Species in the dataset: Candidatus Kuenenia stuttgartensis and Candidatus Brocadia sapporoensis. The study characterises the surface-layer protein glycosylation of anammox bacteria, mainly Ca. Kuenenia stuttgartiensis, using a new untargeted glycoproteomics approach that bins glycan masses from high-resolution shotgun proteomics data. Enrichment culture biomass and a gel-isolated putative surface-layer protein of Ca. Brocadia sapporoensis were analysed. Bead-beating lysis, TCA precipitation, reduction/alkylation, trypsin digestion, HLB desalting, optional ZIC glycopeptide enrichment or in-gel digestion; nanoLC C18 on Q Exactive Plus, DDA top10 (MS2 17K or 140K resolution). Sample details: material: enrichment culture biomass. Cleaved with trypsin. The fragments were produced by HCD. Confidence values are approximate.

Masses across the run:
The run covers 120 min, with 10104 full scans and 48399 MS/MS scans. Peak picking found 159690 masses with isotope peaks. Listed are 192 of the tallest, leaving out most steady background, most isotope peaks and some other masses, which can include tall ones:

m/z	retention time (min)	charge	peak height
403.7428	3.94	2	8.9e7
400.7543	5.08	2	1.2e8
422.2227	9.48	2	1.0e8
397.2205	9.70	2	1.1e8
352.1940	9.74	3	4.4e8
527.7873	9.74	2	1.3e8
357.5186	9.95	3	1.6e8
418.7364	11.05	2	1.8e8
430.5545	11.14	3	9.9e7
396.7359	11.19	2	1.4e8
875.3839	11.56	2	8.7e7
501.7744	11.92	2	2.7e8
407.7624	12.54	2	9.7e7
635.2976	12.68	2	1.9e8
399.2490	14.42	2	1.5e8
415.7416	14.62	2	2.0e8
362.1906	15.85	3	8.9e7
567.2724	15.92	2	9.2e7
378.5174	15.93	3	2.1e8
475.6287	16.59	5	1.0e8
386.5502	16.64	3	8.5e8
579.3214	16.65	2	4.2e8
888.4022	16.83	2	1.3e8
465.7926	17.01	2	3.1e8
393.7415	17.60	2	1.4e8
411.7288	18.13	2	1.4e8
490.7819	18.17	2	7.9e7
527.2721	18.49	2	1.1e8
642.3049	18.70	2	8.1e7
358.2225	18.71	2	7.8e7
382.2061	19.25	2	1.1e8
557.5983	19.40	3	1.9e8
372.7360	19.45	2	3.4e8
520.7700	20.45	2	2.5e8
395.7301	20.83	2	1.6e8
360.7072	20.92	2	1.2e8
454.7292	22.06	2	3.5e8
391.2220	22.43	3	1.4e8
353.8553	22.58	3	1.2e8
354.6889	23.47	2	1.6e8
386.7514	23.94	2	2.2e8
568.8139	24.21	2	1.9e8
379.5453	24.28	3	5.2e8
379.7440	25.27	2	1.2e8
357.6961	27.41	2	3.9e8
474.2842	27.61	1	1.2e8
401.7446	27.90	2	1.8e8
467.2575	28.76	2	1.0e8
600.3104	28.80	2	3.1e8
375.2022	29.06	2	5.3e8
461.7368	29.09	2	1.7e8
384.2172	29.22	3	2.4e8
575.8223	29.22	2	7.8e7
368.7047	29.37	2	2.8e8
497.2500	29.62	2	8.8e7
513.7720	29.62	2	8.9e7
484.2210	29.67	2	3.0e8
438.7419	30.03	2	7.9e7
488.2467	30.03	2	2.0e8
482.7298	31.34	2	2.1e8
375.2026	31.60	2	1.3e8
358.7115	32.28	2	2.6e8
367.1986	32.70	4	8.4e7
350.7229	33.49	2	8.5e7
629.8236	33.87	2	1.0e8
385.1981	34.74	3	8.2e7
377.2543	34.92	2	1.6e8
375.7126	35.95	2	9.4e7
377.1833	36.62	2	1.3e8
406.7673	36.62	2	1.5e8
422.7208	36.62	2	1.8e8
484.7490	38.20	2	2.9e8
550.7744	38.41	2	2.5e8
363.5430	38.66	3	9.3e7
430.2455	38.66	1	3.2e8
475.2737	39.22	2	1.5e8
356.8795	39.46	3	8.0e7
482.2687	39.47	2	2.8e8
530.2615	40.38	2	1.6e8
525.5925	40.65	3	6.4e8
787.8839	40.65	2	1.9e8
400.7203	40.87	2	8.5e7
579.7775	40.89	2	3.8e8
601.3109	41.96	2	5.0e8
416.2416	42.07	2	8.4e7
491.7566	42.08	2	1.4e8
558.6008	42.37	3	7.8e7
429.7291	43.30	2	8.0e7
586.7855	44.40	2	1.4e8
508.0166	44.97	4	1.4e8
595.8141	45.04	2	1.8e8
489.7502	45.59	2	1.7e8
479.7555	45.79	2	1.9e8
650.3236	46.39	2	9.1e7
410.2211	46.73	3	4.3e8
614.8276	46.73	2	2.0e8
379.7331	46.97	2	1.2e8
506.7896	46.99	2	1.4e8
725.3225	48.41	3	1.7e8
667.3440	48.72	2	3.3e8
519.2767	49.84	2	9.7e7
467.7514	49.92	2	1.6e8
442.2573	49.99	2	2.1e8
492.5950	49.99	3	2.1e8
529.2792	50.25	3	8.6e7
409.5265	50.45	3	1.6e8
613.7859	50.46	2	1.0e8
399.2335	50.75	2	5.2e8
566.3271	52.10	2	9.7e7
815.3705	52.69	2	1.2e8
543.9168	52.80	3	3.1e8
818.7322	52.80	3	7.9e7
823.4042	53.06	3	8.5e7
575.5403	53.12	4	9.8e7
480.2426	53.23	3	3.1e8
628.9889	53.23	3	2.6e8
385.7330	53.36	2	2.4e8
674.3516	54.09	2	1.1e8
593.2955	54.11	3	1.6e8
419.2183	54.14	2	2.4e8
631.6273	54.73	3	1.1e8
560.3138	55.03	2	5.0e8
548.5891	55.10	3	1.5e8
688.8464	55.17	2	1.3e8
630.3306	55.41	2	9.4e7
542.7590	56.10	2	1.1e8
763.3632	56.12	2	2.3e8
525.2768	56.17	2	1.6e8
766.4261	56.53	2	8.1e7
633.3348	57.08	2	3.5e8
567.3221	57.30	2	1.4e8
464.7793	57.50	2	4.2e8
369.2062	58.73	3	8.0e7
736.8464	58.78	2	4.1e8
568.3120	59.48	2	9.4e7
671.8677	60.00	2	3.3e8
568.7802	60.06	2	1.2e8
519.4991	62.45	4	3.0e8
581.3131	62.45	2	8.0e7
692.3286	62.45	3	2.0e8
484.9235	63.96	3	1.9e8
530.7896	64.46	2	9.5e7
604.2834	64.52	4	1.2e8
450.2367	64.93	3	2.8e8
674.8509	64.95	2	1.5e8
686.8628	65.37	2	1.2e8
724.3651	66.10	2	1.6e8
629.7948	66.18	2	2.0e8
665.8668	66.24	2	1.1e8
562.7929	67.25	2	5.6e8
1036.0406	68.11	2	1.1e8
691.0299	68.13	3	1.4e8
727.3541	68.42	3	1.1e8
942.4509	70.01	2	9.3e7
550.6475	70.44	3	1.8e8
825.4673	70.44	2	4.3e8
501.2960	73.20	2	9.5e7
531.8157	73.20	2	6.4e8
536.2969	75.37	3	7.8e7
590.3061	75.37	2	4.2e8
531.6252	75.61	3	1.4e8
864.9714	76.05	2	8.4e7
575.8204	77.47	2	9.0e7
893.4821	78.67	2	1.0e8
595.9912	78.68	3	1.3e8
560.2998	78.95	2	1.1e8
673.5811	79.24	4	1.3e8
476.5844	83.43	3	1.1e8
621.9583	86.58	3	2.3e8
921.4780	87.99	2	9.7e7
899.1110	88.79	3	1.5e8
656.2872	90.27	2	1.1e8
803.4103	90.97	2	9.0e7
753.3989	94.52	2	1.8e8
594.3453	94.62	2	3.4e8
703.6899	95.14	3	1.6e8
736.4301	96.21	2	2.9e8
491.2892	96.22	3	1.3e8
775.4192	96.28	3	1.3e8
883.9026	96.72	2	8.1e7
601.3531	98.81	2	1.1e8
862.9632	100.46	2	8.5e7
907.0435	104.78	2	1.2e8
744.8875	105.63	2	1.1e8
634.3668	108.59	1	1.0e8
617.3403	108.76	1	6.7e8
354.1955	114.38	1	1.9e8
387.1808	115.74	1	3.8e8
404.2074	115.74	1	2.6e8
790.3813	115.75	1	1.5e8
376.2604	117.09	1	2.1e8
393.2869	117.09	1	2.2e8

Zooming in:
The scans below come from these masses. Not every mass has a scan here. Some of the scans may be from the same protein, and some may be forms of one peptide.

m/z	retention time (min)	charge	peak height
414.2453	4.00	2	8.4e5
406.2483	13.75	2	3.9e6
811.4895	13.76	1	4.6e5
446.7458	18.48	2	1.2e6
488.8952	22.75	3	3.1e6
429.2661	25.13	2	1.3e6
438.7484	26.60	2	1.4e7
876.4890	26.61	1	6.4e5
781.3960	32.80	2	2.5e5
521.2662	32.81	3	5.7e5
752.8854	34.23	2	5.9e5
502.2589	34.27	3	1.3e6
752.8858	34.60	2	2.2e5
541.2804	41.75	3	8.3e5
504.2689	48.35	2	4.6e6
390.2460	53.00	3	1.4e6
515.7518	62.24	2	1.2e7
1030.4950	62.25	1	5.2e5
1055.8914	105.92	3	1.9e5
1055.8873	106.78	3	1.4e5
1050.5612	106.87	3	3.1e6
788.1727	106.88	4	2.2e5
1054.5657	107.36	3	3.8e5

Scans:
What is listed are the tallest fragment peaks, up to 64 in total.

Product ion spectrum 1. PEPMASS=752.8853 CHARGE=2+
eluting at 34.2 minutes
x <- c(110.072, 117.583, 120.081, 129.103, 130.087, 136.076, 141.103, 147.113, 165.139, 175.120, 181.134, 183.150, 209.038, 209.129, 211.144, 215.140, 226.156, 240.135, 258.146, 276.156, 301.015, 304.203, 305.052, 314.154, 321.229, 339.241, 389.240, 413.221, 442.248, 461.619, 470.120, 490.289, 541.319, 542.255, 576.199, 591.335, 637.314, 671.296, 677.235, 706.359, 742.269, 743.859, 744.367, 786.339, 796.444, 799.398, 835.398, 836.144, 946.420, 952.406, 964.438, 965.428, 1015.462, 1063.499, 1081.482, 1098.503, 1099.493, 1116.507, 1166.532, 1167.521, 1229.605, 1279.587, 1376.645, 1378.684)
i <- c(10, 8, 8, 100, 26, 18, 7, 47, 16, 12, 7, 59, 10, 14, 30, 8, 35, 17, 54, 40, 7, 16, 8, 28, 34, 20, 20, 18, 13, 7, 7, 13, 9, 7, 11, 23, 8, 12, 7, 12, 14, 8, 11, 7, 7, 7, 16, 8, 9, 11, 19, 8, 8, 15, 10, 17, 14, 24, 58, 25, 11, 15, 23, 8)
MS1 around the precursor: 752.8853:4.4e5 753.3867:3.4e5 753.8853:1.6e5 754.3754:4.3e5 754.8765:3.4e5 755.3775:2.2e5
Putative peptide: KPICVEEDTTIEK [0.99]
Peak annotations:
| m/z | ion |
|---|---|
| 129.103 | y1-H2O |
| 130.087 | y1-NH3 |
| 147.113 | y1 |
| 183.150 | int. PI-CO |
| 209.129 | b2-NH3 |
| 211.144 | int. PI |
| 215.140 | int. TI |
| 226.156 | b2 |
| 258.146 | y2-H2O |
| 276.156 | y2 |
| 314.154 | int. PIC |
| 321.229 | b3-H2O |
| 339.241 | b3 |
| 389.240 | y3 |
| 413.221 | int. PICV |
| 442.248 | b4 |
| 490.289 | y4 |
| 541.319 | b5 |
| 591.335 | y5 |
| 706.359 | y6 |
| 744.367 | p-NH3++ |
| 799.398 | b7 |
| 835.398 | y7 |
| 946.420 | y8-H2O |
| 964.438 | y8 |
| 1015.462 | b9 |
| 1063.499 | y9 |
| 1098.503 | b10-H2O |
| 1099.493 | b10-NH3 |
| 1116.507 | b10 |
| 1166.532 | y10 |
| 1229.605 | b11 |
| 1279.587 | y11 |
| 1376.645 | y12 |

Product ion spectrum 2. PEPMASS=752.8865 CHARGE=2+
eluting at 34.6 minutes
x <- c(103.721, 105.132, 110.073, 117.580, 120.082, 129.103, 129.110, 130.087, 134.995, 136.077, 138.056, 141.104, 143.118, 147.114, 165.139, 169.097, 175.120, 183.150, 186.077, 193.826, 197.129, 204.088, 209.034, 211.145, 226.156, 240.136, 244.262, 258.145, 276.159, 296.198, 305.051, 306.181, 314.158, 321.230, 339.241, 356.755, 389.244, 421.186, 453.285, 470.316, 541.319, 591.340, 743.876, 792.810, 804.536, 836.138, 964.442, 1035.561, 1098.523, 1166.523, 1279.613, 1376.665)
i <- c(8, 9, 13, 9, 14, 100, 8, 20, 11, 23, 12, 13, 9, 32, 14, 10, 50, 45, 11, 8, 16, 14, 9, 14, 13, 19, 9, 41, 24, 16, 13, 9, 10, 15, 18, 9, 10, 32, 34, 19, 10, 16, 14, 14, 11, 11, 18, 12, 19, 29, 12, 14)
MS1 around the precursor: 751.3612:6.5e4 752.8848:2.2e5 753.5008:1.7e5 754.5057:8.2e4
The same precursor as scan 1 and at about the same time. Shared peaks include that scan's y1, y2, y3, y5, y8, y10, y11 and y12.
Putative peptide: KPICVEEDTTIEK [0.99]
Peak annotations:
| m/z | ion |
|---|---|
| 129.103 | y1-H2O |
| 130.087 | y1-NH3 |
| 147.114 | y1 |
| 226.156 | b2 |
| 258.145 | y2-H2O |
| 276.159 | y2 |
| 321.230 | b3-H2O |
| 339.241 | b3 |
| 389.244 | y3 |
| 541.319 | b5 |
| 591.340 | y5 |
| 743.876 | p-H2O++ |
| 964.442 | y8 |
| 1098.523 | b10-H2O |
| 1166.523 | y10 |
| 1279.613 | y11 |
| 1376.665 | y12 |

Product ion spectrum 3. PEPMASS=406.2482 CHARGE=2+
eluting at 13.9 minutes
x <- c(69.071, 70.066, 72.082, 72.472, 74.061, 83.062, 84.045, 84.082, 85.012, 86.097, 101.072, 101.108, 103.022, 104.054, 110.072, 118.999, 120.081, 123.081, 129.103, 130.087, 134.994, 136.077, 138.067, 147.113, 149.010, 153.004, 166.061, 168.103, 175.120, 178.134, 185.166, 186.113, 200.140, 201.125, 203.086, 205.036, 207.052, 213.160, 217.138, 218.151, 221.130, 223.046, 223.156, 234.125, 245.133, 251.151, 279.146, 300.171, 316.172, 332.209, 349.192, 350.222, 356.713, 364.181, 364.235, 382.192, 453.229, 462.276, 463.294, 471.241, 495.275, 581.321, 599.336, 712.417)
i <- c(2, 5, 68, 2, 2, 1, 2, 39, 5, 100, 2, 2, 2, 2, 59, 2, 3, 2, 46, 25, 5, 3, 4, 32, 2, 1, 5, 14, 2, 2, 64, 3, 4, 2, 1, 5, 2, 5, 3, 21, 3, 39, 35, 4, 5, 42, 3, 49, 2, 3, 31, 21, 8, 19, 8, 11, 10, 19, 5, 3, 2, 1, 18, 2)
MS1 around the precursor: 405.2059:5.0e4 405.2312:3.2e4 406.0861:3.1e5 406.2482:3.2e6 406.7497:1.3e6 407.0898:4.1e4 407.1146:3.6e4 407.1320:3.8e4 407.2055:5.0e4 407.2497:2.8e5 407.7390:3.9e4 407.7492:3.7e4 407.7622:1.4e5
Putative peptide: VIHIMAK [0.99]
Peak annotations:
| m/z | ion |
|---|---|
| 72.082 | Imm-V |
| 84.082 | Imm-K-NH3 |
| 86.097 | Imm-L/I |
| 101.108 | Imm-K |
| 104.054 | Imm-M |
| 110.072 | Imm-H |
| 129.103 | y1-H2O |
| 130.087 | y1-NH3 |
| 147.113 | y1 |
| 185.166 | a2 |
| 200.140 | y2-H2O |
| 201.125 | y2-NH3 |
| 203.086 | int. MA |
| 213.160 | b2 |
| 217.138 | int. IM-CO |
| 218.151 | y2 |
| 223.156 | int. IH-CO |
| 245.133 | int. IM |
| 251.151 | int. IH |
| 300.171 | y5++ |
| 316.172 | int. IMA |
| 332.209 | b3-H2O |
| 349.192 | y3 |
| 350.222 | b3 |
| 356.713 | y6++ |
| 364.235 | int. IHI |
| 382.192 | int. HIM |
| 453.229 | int. HIMA |
| 462.276 | y4 |
| 495.275 | int. IHIM |
| 599.336 | y5 |
| 712.417 | y6 |

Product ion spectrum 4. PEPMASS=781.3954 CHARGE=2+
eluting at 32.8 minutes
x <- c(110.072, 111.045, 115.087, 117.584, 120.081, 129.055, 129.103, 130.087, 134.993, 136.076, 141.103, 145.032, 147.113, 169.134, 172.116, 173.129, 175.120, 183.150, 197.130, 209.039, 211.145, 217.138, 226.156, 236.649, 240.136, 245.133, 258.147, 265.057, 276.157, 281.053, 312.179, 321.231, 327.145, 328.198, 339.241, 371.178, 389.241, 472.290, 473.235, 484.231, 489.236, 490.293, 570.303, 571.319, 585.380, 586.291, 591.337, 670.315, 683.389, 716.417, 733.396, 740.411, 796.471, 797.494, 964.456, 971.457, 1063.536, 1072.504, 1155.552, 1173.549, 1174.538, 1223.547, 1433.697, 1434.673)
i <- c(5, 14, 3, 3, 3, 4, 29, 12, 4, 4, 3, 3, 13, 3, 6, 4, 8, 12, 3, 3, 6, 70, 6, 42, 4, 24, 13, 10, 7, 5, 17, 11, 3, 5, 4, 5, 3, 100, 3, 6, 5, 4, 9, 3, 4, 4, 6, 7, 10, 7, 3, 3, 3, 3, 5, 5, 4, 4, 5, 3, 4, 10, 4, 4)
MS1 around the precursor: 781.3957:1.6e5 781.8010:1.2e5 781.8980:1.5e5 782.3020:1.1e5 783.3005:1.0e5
Relative to scan 2, this peptide measures about 57.02 Da heavier. Recurring here: scan 2's b2, b3, y1, y2, y3, y5 and y8. Shifted by that mass: scan 2's y10 to 1223.547, y12 to 1433.697.
Putative peptide: KPIC(+57.02)VEEDTTIEK [0.99]
Peak annotations:
| m/z | ion |
|---|---|
| 129.103 | y1-H2O |
| 130.087 | y1-NH3 |
| 147.113 | y1 |
| 226.156 | b2 |
| 258.147 | y2-H2O |
| 276.157 | y2 |
| 321.231 | b3-H2O |
| 339.241 | b3 |
| 389.241 | y3 |
| 490.293 | y4 |
| 591.337 | y5 |
| 964.456 | y8 |
| 971.457 | b8 |
| 1063.536 | y9 |
| 1072.504 | b9 |
| 1155.552 | b10-H2O |
| 1173.549 | b10 |
| 1223.547 | y10 |
| 1433.697 | y12 |

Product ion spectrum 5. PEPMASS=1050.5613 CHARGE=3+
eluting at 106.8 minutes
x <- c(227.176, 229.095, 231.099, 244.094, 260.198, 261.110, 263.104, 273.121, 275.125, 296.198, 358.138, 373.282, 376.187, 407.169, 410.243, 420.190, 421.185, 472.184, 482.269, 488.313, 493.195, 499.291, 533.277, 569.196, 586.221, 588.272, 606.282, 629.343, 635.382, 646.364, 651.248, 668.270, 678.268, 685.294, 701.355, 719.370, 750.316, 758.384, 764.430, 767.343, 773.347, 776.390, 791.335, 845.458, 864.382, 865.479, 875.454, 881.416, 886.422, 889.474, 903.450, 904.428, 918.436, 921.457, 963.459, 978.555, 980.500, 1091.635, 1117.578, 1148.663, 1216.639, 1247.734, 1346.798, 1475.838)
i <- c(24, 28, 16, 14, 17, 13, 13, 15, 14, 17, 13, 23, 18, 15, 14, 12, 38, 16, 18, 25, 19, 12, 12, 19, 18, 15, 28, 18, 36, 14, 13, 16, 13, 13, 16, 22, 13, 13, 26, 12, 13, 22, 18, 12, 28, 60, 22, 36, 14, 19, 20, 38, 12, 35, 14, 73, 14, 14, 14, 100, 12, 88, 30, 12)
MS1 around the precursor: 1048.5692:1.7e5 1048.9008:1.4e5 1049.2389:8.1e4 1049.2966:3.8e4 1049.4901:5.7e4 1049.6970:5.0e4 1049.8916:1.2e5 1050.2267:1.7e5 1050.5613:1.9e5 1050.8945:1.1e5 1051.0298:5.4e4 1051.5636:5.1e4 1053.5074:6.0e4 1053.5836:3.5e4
Putative peptide: LLTGNFSGMPVVNNNNEVVGIITEFDLIK as its M+2 isotope [0.90]
Peak annotations:
| m/z | ion |
|---|---|
| 227.176 | b2 |
| 229.095 | int. NN |
| 231.099 | int. TE |
| 244.094 | int. NE |
| 260.198 | y2 |
| 263.104 | int. FD |
| 273.121 | int. TGN |
| 296.198 | int. PVV |
| 358.138 | int. NNE |
| 373.282 | y3 |
| 376.187 | int. FDL |
| 410.243 | int. PVVN |
| 420.190 | int. TGNF |
| 472.184 | int. NNNE |
| 482.269 | b5-NH3 |
| 488.313 | y4 |
| 493.195 | int. TEFD |
| 499.291 | b5 |
| 629.343 | b6-NH3 |
| 635.382 | y5 |
| 646.364 | b6 |
| 764.430 | y6 |
| 865.479 | y7 |
| 903.450 | b9-H2O |
| 904.428 | b9-NH3 |
| 921.457 | b9 |
| 978.555 | y8 |
| 1091.635 | y9 |
| 1117.578 | b11 |
| 1148.663 | y10 |
| 1216.639 | b12 |
| 1247.734 | y11 |
| 1346.798 | y12 |
| 1475.838 | y13 |

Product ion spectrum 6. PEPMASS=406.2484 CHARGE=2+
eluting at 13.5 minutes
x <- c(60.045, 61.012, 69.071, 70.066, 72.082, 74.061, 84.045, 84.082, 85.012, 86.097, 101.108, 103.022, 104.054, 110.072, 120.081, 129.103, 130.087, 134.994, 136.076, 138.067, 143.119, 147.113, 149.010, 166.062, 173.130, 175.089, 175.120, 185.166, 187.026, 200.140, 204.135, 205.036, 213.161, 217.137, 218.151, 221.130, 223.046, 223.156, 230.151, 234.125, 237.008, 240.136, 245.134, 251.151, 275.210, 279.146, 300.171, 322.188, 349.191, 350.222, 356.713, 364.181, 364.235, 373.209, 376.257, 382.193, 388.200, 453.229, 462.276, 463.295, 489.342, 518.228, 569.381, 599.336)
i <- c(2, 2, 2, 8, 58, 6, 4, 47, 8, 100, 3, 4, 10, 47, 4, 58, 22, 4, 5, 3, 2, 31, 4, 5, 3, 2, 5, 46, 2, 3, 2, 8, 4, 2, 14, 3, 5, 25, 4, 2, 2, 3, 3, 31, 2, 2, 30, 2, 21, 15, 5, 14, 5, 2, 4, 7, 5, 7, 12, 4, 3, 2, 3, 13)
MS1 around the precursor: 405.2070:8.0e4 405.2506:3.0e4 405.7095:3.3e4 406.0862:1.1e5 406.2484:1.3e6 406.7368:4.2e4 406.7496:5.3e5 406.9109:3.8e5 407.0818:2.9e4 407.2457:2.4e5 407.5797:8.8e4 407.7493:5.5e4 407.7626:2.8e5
Same precursor as scan 3 and at about the same time. The peaks in common include that scan's b3, y1, y2, y3, y4, y5, y5++ and y6++.
Putative peptide: VIHIMAK [0.99]
Peak annotations:
| m/z | ion |
|---|---|
| 72.082 | Imm-V |
| 84.082 | Imm-K-NH3 |
| 86.097 | Imm-L/I |
| 101.108 | Imm-K |
| 104.054 | Imm-M |
| 110.072 | Imm-H |
| 129.103 | y1-H2O |
| 130.087 | y1-NH3 |
| 147.113 | y1 |
| 185.166 | a2 |
| 200.140 | y2-H2O |
| 213.161 | b2 |
| 217.137 | int. IM-CO |
| 218.151 | y2 |
| 223.156 | int. IH-CO |
| 245.134 | int. IM |
| 251.151 | int. IH |
| 300.171 | y5++ |
| 349.191 | y3 |
| 350.222 | b3 |
| 356.713 | y6++ |
| 364.235 | int. IHI |
| 382.193 | int. HIM |
| 453.229 | int. HIMA |
| 462.276 | y4 |
| 599.336 | y5 |

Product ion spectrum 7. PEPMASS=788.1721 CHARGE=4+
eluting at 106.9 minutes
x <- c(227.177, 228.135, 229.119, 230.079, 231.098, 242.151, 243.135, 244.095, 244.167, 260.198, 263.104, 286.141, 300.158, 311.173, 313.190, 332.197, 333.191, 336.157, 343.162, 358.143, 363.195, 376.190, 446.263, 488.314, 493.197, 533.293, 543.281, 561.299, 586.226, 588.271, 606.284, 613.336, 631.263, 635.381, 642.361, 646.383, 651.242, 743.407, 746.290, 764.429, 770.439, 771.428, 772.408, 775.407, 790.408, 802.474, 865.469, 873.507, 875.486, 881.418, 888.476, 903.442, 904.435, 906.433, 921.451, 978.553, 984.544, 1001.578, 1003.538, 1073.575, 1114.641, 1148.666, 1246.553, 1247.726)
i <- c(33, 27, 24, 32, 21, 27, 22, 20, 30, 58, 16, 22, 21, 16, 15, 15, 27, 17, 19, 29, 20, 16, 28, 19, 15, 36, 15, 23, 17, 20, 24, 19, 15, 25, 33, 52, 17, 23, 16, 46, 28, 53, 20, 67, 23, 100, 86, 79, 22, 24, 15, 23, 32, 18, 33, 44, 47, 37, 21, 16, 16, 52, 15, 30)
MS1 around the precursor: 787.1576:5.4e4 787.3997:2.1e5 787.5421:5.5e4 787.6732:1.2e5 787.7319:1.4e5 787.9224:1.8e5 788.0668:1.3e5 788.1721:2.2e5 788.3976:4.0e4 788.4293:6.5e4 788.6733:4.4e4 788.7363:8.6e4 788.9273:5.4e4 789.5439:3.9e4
Putative peptide: LLTGNFSGMPVVNNNNEVVGIITEFDLIK as its M+2 isotope [0.80]
Peak annotations:
| m/z | ion |
|---|---|
| 227.177 | b2 |
| 260.198 | y2 |
| 313.190 | int. VVN |
| 343.162 | int. NEV |
| 376.190 | int. FDL |
| 488.314 | y4 |
| 493.197 | int. TEFD |
| 635.381 | y5 |
| 764.429 | y6 |
| 772.408 | b8-H2O |
| 790.408 | b8 |
| 865.469 | y7 |
| 903.442 | b9-H2O |
| 904.435 | b9-NH3 |
| 921.451 | b9 |
| 978.553 | y8 |
| 1148.666 | y10 |
| 1247.726 | y11 |

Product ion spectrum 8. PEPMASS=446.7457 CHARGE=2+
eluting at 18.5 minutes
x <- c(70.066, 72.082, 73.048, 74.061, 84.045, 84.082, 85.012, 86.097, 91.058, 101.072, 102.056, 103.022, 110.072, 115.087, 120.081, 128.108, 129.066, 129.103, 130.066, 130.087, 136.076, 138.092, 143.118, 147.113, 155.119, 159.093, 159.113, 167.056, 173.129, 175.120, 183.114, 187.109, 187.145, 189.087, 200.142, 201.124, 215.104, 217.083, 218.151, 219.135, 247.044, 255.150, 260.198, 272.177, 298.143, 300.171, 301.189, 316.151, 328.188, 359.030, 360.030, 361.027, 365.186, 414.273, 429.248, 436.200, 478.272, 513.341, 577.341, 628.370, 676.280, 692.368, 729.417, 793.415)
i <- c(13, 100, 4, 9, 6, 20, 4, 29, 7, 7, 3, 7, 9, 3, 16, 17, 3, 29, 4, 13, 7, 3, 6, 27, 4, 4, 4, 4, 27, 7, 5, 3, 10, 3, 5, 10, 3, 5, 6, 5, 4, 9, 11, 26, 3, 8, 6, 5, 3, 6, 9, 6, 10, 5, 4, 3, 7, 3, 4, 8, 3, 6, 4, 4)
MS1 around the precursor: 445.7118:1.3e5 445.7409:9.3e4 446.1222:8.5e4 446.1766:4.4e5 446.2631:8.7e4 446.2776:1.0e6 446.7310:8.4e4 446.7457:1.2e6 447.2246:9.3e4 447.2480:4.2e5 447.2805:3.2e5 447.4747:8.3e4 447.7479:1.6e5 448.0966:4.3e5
Putative peptide: VTDVIM(+15.99)AK [0.99]
Peak annotations:
| m/z | ion |
|---|---|
| 72.082 | Imm-V |
| 74.061 | Imm-T |
| 84.082 | Imm-K-NH3 |
| 86.097 | Imm-L/I |
| 129.103 | y1-H2O |
| 130.087 | y1-NH3 |
| 147.113 | y1 |
| 173.129 | a2 |
| 183.114 | b2-H2O |
| 187.109 | int. DV-CO |
| 189.087 | int. TD-CO |
| 200.142 | y2-H2O |
| 201.124 | b2 |
| 215.104 | int. DV |
| 217.083 | int. TD |
| 218.151 | y2 |
| 298.143 | b3-H2O |
| 301.189 | y3-CH4SO |
| 316.151 | b3 |
| 328.188 | int. DVI |
| 365.186 | y3 |
| 414.273 | y4-CH4SO |
| 478.272 | y4 |
| 513.341 | y5-CH4SO |
| 577.341 | y5 |
| 628.370 | y6-CH4SO |
| 692.368 | y6 |
| 729.417 | y7-CH4SO |
| 793.415 | y7 |

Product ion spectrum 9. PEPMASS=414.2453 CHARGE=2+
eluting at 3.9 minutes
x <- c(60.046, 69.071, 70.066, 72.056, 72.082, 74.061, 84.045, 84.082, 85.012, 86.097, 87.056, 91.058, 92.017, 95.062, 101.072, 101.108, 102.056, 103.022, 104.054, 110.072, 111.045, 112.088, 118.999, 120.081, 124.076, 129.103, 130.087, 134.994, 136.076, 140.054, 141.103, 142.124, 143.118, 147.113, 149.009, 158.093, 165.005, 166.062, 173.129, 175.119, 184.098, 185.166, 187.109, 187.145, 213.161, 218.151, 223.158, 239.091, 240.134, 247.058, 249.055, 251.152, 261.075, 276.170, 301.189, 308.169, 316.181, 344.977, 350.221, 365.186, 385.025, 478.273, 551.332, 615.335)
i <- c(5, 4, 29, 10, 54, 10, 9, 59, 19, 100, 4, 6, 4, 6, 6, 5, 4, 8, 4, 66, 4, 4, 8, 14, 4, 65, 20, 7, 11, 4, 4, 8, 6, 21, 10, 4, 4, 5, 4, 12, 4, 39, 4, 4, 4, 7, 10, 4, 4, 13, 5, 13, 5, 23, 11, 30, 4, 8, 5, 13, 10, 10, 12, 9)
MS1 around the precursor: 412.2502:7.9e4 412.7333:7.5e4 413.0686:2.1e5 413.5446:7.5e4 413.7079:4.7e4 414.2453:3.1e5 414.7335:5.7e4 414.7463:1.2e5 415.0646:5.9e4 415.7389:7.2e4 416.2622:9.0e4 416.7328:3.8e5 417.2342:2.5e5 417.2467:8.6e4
Relative to scan 6, this peptide measures about 15.99 Da heavier. The peaks in common include scan 6's b2, b3, y1 and y2. Moved by the same mass, divided by the ion's charge: that scan's y3 to 365.186, y4 to 478.273, y5 to 615.335, y5++ to 308.169.
Putative peptide: VIHIM(+15.99)AK [0.98]
Peak annotations:
| m/z | ion |
|---|---|
| 72.082 | Imm-V |
| 84.082 | Imm-K-NH3 |
| 86.097 | Imm-L/I |
| 101.108 | Imm-K |
| 104.054 | Imm-M |
| 110.072 | Imm-H |
| 129.103 | y1-H2O |
| 130.087 | y1-NH3 |
| 147.113 | y1 |
| 185.166 | a2 |
| 213.161 | b2 |
| 218.151 | y2 |
| 223.158 | int. IH-CO |
| 251.152 | int. IH |
| 276.170 | y5-CH4SO++ |
| 301.189 | y3-CH4SO |
| 308.169 | y5++ |
| 350.221 | b3 |
| 365.186 | y3 |
| 478.273 | y4 |
| 551.332 | y5-CH4SO |
| 615.335 | y5 |

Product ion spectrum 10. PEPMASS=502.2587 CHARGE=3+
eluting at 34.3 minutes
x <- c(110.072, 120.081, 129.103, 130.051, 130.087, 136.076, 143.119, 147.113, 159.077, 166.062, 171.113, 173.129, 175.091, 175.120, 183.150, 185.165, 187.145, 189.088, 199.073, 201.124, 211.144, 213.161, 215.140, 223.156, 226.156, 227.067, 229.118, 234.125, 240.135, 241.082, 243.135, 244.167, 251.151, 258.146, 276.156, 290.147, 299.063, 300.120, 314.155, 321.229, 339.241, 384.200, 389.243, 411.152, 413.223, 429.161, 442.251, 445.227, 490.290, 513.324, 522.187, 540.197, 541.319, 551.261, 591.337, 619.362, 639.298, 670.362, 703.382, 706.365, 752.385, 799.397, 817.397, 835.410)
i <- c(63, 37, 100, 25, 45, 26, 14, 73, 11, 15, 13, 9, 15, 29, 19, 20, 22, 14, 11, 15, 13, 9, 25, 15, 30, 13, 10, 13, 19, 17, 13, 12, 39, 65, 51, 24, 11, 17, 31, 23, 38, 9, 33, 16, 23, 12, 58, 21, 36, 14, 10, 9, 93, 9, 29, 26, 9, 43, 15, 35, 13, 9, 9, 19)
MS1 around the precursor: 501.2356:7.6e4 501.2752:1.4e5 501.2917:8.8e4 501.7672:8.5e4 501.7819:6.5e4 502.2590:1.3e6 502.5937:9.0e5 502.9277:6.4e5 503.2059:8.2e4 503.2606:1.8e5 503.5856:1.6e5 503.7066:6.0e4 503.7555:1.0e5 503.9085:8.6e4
Same neutral mass as scan 1, in a different charge state and at about the same time. Shared peaks include scan 1's b5, y1, y2, y3, y4, y5, y6 and y7.
Putative peptide: KPICVEEDTTIEK [0.99]
Peak annotations:
| m/z | ion |
|---|---|
| 129.103 | y1-H2O |
| 130.087 | y1-NH3 |
| 147.113 | y1 |
| 183.150 | int. PI-CO |
| 187.145 | int. TI-CO |
| 201.124 | int. VE-CO |
| 211.144 | int. PI |
| 215.140 | int. TI |
| 226.156 | b2 |
| 229.118 | int. VE |
| 243.135 | int. IE |
| 258.146 | y2-H2O |
| 276.156 | y2 |
| 314.155 | int. PIC |
| 321.229 | b3-H2O |
| 339.241 | b3 |
| 389.243 | y3 |
| 413.223 | int. PICV |
| 442.251 | b4 |
| 490.290 | y4 |
| 513.324 | a5 |
| 541.319 | b5 |
| 591.337 | y5 |
| 670.362 | b6 |
| 706.365 | y6 |
| 817.397 | y7-H2O |
| 835.410 | y7 |

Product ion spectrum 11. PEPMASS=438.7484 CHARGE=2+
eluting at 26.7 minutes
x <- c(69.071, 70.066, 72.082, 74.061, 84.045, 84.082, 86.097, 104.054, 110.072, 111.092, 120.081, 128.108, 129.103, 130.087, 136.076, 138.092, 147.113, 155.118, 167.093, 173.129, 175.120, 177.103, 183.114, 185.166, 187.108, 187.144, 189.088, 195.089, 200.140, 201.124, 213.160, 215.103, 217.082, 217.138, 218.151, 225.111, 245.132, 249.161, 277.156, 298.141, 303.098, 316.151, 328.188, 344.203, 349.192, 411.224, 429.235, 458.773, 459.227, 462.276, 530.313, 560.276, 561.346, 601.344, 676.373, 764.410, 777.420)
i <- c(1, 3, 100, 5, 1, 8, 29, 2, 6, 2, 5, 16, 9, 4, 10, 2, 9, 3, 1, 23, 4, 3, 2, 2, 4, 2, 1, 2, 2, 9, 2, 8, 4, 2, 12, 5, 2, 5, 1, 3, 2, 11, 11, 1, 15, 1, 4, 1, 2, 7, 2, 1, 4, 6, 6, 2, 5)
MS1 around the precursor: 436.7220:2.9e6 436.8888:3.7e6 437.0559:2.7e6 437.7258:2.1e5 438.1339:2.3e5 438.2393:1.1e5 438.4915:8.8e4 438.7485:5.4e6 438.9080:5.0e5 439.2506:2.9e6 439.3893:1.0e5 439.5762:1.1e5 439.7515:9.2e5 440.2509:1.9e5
Relative to scan 8, this peptide measures about 15.99 Da lighter. Recurring here: that scan's b2, b3, y1 and y2. Shifted by that mass: scan 8's y3 to 349.192, y4 to 462.276, y5 to 561.346, y6 to 676.373, y7 to 777.420.
Putative peptide: VTDVIMAK [0.99]
Peak annotations:
| m/z | ion |
|---|---|
| 72.082 | Imm-V |
| 74.061 | Imm-T |
| 84.082 | Imm-K-NH3 |
| 86.097 | Imm-L/I |
| 104.054 | Imm-M |
| 129.103 | y1-H2O |
| 130.087 | y1-NH3 |
| 147.113 | y1 |
| 173.129 | a2 |
| 183.114 | b2-H2O |
| 185.166 | int. VI-CO |
| 187.108 | int. DV-CO |
| 189.088 | int. TD-CO |
| 200.140 | y2-H2O |
| 201.124 | b2 |
| 213.160 | int. VI |
| 215.103 | int. DV |
| 217.082 | int. TD |
| 217.138 | int. IM-CO |
| 218.151 | y2 |
| 245.132 | int. IM |
| 298.141 | b3-H2O |
| 316.151 | b3 |
| 328.188 | int. DVI |
| 344.203 | int. VIM |
| 349.192 | y3 |
| 429.235 | int. TDVI |
| 459.227 | int. DVIM |
| 462.276 | y4 |
| 561.346 | y5 |
| 676.373 | y6 |
| 777.420 | y7 |

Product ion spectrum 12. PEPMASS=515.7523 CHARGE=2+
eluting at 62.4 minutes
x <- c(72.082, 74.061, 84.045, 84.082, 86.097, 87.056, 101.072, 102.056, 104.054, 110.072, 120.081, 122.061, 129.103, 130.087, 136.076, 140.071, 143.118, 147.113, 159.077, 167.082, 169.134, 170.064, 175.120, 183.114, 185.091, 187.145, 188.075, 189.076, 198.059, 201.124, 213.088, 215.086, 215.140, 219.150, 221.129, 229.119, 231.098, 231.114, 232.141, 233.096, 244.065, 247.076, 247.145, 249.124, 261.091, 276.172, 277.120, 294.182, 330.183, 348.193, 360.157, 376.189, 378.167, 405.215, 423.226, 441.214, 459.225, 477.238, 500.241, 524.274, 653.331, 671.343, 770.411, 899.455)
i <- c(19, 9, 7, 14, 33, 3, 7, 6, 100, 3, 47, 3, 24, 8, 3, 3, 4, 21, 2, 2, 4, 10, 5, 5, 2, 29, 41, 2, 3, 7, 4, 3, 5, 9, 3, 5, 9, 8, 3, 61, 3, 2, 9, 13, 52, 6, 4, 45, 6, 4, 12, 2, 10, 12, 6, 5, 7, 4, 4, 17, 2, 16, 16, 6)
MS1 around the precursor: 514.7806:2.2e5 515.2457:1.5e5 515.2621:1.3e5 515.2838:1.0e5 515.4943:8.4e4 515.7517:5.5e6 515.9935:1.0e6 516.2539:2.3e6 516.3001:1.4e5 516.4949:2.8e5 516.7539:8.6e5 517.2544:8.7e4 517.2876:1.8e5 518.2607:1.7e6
Putative peptide: MEVFTEFK [0.99]
Peak annotations:
| m/z | ion |
|---|---|
| 72.082 | Imm-V |
| 74.061 | Imm-T |
| 84.045 | Imm-E-H2O |
| 84.082 | Imm-K-NH3 |
| 102.056 | Imm-E |
| 104.054 | Imm-M |
| 120.081 | Imm-F |
| 129.103 | y1-H2O |
| 130.087 | y1-NH3 |
| 147.113 | y1 |
| 201.124 | int. EV-CO |
| 213.088 | int. TE-H2O |
| 219.150 | int. VF-CO |
| 221.129 | int. FT-CO |
| 229.119 | int. EV |
| 231.098 | int. TE |
| 231.114 | int. FT-H2O |
| 233.096 | a2 |
| 247.145 | int. VF |
| 249.124 | int. FT |
| 261.091 | b2 |
| 276.172 | y2-H2O |
| 277.120 | int. EF |
| 294.182 | y2 |
| 330.183 | int. VFT-H2O |
| 348.193 | int. VFT |
| 360.157 | b3 |
| 376.189 | int. EVF |
| 378.167 | int. FTE |
| 405.215 | y3-H2O |
| 423.226 | y3 |
| 477.238 | int. EVFT |
| 524.274 | y4 |
| 653.331 | y5-H2O |
| 671.343 | y5 |
| 770.411 | y6 |
| 899.455 | y7 |

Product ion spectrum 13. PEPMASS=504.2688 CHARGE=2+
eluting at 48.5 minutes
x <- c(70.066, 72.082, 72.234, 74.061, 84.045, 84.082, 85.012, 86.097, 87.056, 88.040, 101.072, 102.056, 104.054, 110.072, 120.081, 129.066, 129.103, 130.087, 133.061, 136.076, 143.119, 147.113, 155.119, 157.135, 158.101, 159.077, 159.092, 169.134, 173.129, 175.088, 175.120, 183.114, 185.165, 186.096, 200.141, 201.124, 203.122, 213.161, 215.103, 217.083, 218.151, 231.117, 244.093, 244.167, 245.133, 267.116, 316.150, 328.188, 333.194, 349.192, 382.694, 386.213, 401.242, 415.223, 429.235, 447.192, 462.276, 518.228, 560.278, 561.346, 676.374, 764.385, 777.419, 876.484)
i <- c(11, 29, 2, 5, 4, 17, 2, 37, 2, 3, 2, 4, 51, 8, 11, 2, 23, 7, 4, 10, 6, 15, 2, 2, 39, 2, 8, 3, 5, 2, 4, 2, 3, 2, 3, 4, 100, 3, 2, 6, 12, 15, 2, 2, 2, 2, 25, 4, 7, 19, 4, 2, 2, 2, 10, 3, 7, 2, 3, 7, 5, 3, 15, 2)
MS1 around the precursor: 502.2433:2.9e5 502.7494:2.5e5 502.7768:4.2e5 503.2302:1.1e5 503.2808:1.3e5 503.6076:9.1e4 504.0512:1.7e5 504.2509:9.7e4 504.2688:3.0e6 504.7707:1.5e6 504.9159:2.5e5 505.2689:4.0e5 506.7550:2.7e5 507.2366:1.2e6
Relative to scan 11, this peptide measures about 131.04 Da heavier. Shared peaks include that scan's y1, y2, y3, y4, y5, y6 and y7. Moved by the same mass: that scan's b3 to 447.192 (b4 here).
Putative peptide: MVTDVIMAK [0.99]
Peak annotations:
| m/z | ion |
|---|---|
| 72.082 | Imm-V |
| 74.061 | Imm-T |
| 84.082 | Imm-K-NH3 |
| 86.097 | Imm-L/I |
| 88.040 | Imm-D |
| 104.054 | Imm-M |
| 129.103 | y1-H2O |
| 130.087 | y1-NH3 |
| 147.113 | y1 |
| 185.165 | int. VI-CO |
| 200.141 | y2-H2O |
| 201.124 | y2-NH3 |
| 203.122 | a2 |
| 213.161 | int. VI |
| 215.103 | int. DV |
| 217.083 | int. TD |
| 218.151 | y2 |
| 231.117 | b2 |
| 245.133 | int. IM |
| 316.150 | int. VTD |
| 328.188 | int. DVI |
| 349.192 | y3 |
| 415.223 | int. VTDV |
| 429.235 | int. TDVI |
| 447.192 | b4 |
| 462.276 | y4 |
| 561.346 | y5 |
| 676.374 | y6 |
| 777.419 | y7 |
| 876.484 | y8 |

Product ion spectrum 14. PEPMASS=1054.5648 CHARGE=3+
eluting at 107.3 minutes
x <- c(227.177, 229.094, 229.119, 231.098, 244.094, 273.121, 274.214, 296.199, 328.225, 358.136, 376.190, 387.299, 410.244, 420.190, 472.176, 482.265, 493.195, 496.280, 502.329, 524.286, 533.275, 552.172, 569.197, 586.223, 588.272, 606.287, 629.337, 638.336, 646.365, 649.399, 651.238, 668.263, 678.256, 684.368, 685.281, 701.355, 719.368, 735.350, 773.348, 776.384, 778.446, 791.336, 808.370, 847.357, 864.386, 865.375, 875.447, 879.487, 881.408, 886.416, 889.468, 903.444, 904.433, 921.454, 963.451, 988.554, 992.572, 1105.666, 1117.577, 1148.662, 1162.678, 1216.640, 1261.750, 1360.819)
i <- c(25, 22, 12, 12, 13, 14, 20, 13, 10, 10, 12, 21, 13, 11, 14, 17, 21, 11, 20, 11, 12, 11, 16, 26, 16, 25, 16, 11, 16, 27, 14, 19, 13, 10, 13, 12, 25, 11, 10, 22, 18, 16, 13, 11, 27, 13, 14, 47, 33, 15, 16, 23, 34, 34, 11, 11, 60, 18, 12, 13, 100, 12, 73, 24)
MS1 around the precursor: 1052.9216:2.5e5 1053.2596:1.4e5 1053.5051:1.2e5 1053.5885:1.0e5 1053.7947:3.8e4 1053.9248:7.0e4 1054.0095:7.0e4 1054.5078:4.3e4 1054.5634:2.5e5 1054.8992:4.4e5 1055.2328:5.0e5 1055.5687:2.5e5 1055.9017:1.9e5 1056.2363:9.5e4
Putative peptide: unknown

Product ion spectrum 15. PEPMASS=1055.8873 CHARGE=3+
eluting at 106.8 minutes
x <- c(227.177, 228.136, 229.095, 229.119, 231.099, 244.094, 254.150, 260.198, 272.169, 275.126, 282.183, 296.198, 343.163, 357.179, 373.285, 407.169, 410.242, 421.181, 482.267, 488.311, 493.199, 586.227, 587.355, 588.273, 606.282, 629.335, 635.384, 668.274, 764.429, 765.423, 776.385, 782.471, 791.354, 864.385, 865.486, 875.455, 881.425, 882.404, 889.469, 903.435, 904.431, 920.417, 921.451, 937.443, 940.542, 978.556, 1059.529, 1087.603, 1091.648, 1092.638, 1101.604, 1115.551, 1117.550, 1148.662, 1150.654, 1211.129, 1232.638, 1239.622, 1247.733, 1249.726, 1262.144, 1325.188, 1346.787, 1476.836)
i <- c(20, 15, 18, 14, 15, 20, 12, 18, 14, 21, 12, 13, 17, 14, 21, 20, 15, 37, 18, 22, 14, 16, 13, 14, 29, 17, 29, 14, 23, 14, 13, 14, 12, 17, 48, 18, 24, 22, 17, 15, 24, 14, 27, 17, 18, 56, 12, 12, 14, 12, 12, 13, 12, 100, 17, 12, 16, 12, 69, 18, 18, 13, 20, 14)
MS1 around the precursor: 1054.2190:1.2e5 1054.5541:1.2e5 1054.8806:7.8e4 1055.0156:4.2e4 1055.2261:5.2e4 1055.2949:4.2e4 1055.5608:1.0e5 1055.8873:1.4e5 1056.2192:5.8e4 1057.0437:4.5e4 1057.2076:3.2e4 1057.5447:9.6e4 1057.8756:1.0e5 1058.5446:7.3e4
Putative peptide: LLTGNFSGM(+15.99)PVVNNNNEVVGIITEFDLIK as its M+2 isotope [0.35]; or LLTGNFSGM(+15.99)PVVNNN(+0.98)NEVVGIITEFDLIK as its M+1 isotope [0.15]; or LLTGNFSGM(+15.99)PVVNN(+0.98)NNEVVGIITEFDLIK as its M+1 isotope [0.15]; or LLTGNFSGM(+15.99)PVVNNNN(+0.98)EVVGIITEFDLIK as its M+1 isotope [0.10]
Peak annotations (best match):
| m/z | ion |
|---|---|
| 227.177 | b2 |
| 260.198 | y2 |
| 296.198 | int. PVV |
| 343.163 | int. NEV |
| 373.285 | y3 |
| 410.242 | int. PVVN |
| 482.267 | b5-NH3 |
| 488.311 | y4 |
| 493.199 | int. TEFD |
| 629.335 | b6-NH3 |
| 635.384 | y5 |
| 764.429 | y6 |
| 865.486 | y7 |
| 920.417 | b9-NH3 |
| 937.443 | b9 |
| 978.556 | y8 |
| 1091.648 | y9 |
| 1115.551 | b11-H2O |
| 1148.662 | y10 |
| 1232.638 | b12 |
| 1247.733 | y11 |
| 1346.787 | y12 |

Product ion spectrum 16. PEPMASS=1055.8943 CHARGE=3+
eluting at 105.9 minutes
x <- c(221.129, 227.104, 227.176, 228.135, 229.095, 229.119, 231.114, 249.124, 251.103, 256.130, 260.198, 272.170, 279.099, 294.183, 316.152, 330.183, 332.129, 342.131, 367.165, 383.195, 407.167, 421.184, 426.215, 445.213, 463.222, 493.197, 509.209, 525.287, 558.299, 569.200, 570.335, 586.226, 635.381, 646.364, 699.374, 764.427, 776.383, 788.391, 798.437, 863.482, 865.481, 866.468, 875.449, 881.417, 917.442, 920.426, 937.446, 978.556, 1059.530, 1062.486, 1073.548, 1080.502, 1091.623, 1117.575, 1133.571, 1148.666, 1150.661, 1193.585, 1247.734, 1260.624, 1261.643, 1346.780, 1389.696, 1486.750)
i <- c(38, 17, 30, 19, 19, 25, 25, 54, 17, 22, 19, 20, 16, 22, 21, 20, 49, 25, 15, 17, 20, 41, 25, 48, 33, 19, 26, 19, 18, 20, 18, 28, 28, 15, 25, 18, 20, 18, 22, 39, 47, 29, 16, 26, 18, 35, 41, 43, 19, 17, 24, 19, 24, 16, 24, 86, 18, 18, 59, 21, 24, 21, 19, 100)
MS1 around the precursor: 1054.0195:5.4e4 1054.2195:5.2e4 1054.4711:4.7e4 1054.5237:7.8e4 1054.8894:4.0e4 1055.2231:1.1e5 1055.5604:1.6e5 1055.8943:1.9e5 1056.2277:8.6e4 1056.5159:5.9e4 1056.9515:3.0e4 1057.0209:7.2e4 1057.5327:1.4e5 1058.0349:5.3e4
Putative peptide: LLTGNFSGM(+15.99)PVVNNNNEVVGIITEFDLIK as its M+2 isotope [0.80]
Peak annotations:
| m/z | ion |
|---|---|
| 227.176 | b2 |
| 260.198 | y2 |
| 493.197 | int. TEFD |
| 635.381 | y5 |
| 646.364 | b6 |
| 764.427 | y6 |
| 865.481 | y7 |
| 920.426 | b9-NH3 |
| 937.446 | b9 |
| 978.556 | y8 |
| 1091.623 | y9 |
| 1133.571 | b11 |
| 1148.666 | y10 |
| 1247.734 | y11 |
| 1346.780 | y12 |

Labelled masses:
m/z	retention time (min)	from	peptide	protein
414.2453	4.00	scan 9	VIHIM(+15.99)AK	Putative inosine-5'-monophosphate dehydrogenase related protein II (Q1Q1N9)
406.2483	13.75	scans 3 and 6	VIHIMAK	Putative inosine-5'-monophosphate dehydrogenase related protein II (Q1Q1N9)
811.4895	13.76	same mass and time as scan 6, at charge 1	VIHIMAK	Putative inosine-5'-monophosphate dehydrogenase related protein II (Q1Q1N9)
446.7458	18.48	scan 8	VTDVIM(+15.99)AK	Putative inosine-5'-monophosphate dehydrogenase related protein II (Q1Q1N9)
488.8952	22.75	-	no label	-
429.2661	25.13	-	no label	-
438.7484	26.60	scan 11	VTDVIMAK	Putative inosine-5'-monophosphate dehydrogenase related protein II (Q1Q1N9)
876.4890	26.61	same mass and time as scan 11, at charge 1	VTDVIMAK	Putative inosine-5'-monophosphate dehydrogenase related protein II (Q1Q1N9)
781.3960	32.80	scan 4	KPIC(+57.02)VEEDTTIEK	Putative inosine-5'-monophosphate dehydrogenase related protein II (Q1Q1N9)
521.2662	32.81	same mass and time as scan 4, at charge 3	KPIC(+57.02)VEEDTTIEK	Putative inosine-5'-monophosphate dehydrogenase related protein II (Q1Q1N9)
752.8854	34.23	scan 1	KPICVEEDTTIEK	Putative inosine-5'-monophosphate dehydrogenase related protein II (Q1Q1N9)
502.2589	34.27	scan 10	KPICVEEDTTIEK	Putative inosine-5'-monophosphate dehydrogenase related protein II (Q1Q1N9)
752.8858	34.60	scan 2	KPICVEEDTTIEK	Putative inosine-5'-monophosphate dehydrogenase related protein II (Q1Q1N9)
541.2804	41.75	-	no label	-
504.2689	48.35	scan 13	MVTDVIMAK	Putative inosine-5'-monophosphate dehydrogenase related protein II (Q1Q1N9)
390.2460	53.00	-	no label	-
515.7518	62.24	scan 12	MEVFTEFK	Putative inosine-5'-monophosphate dehydrogenase related protein II (Q1Q1N9)
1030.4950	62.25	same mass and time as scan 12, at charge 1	MEVFTEFK	Putative inosine-5'-monophosphate dehydrogenase related protein II (Q1Q1N9)
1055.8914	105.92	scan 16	LLTGNFSGM(+15.99)PVVNNNNEVVGIITEFDLIK as its M+2 isotope (uncertain)	Putative inosine-5'-monophosphate dehydrogenase related protein II (Q1Q1N9), if the peptide is right
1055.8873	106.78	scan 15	LLTGNFSGM(+15.99)PVVNNNNEVVGIITEFDLIK as its M+2 isotope (only a guess)	Putative inosine-5'-monophosphate dehydrogenase related protein II (Q1Q1N9), if the peptide is right
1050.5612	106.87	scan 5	LLTGNFSGMPVVNNNNEVVGIITEFDLIK as its M+2 isotope	Putative inosine-5'-monophosphate dehydrogenase related protein II (Q1Q1N9)
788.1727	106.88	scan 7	LLTGNFSGMPVVNNNNEVVGIITEFDLIK as its M+2 isotope (uncertain)	Putative inosine-5'-monophosphate dehydrogenase related protein II (Q1Q1N9), if the peptide is right
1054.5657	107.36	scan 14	no label	-

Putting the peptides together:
- Scans 1, 2, 3, 4, 5, 6, 8, 9, 10, 11, 12 and 13: 6 peptides of Putative inosine-5'-monophosphate dehydrogenase related protein II (PAB2191, Q1Q1N9, Kuenenia stuttgartiensis). These scans cover residues 1-9, 32-60, 80-99 and 144-151 of its 165 residues. Scans 7, 15 and 16 may belong here too.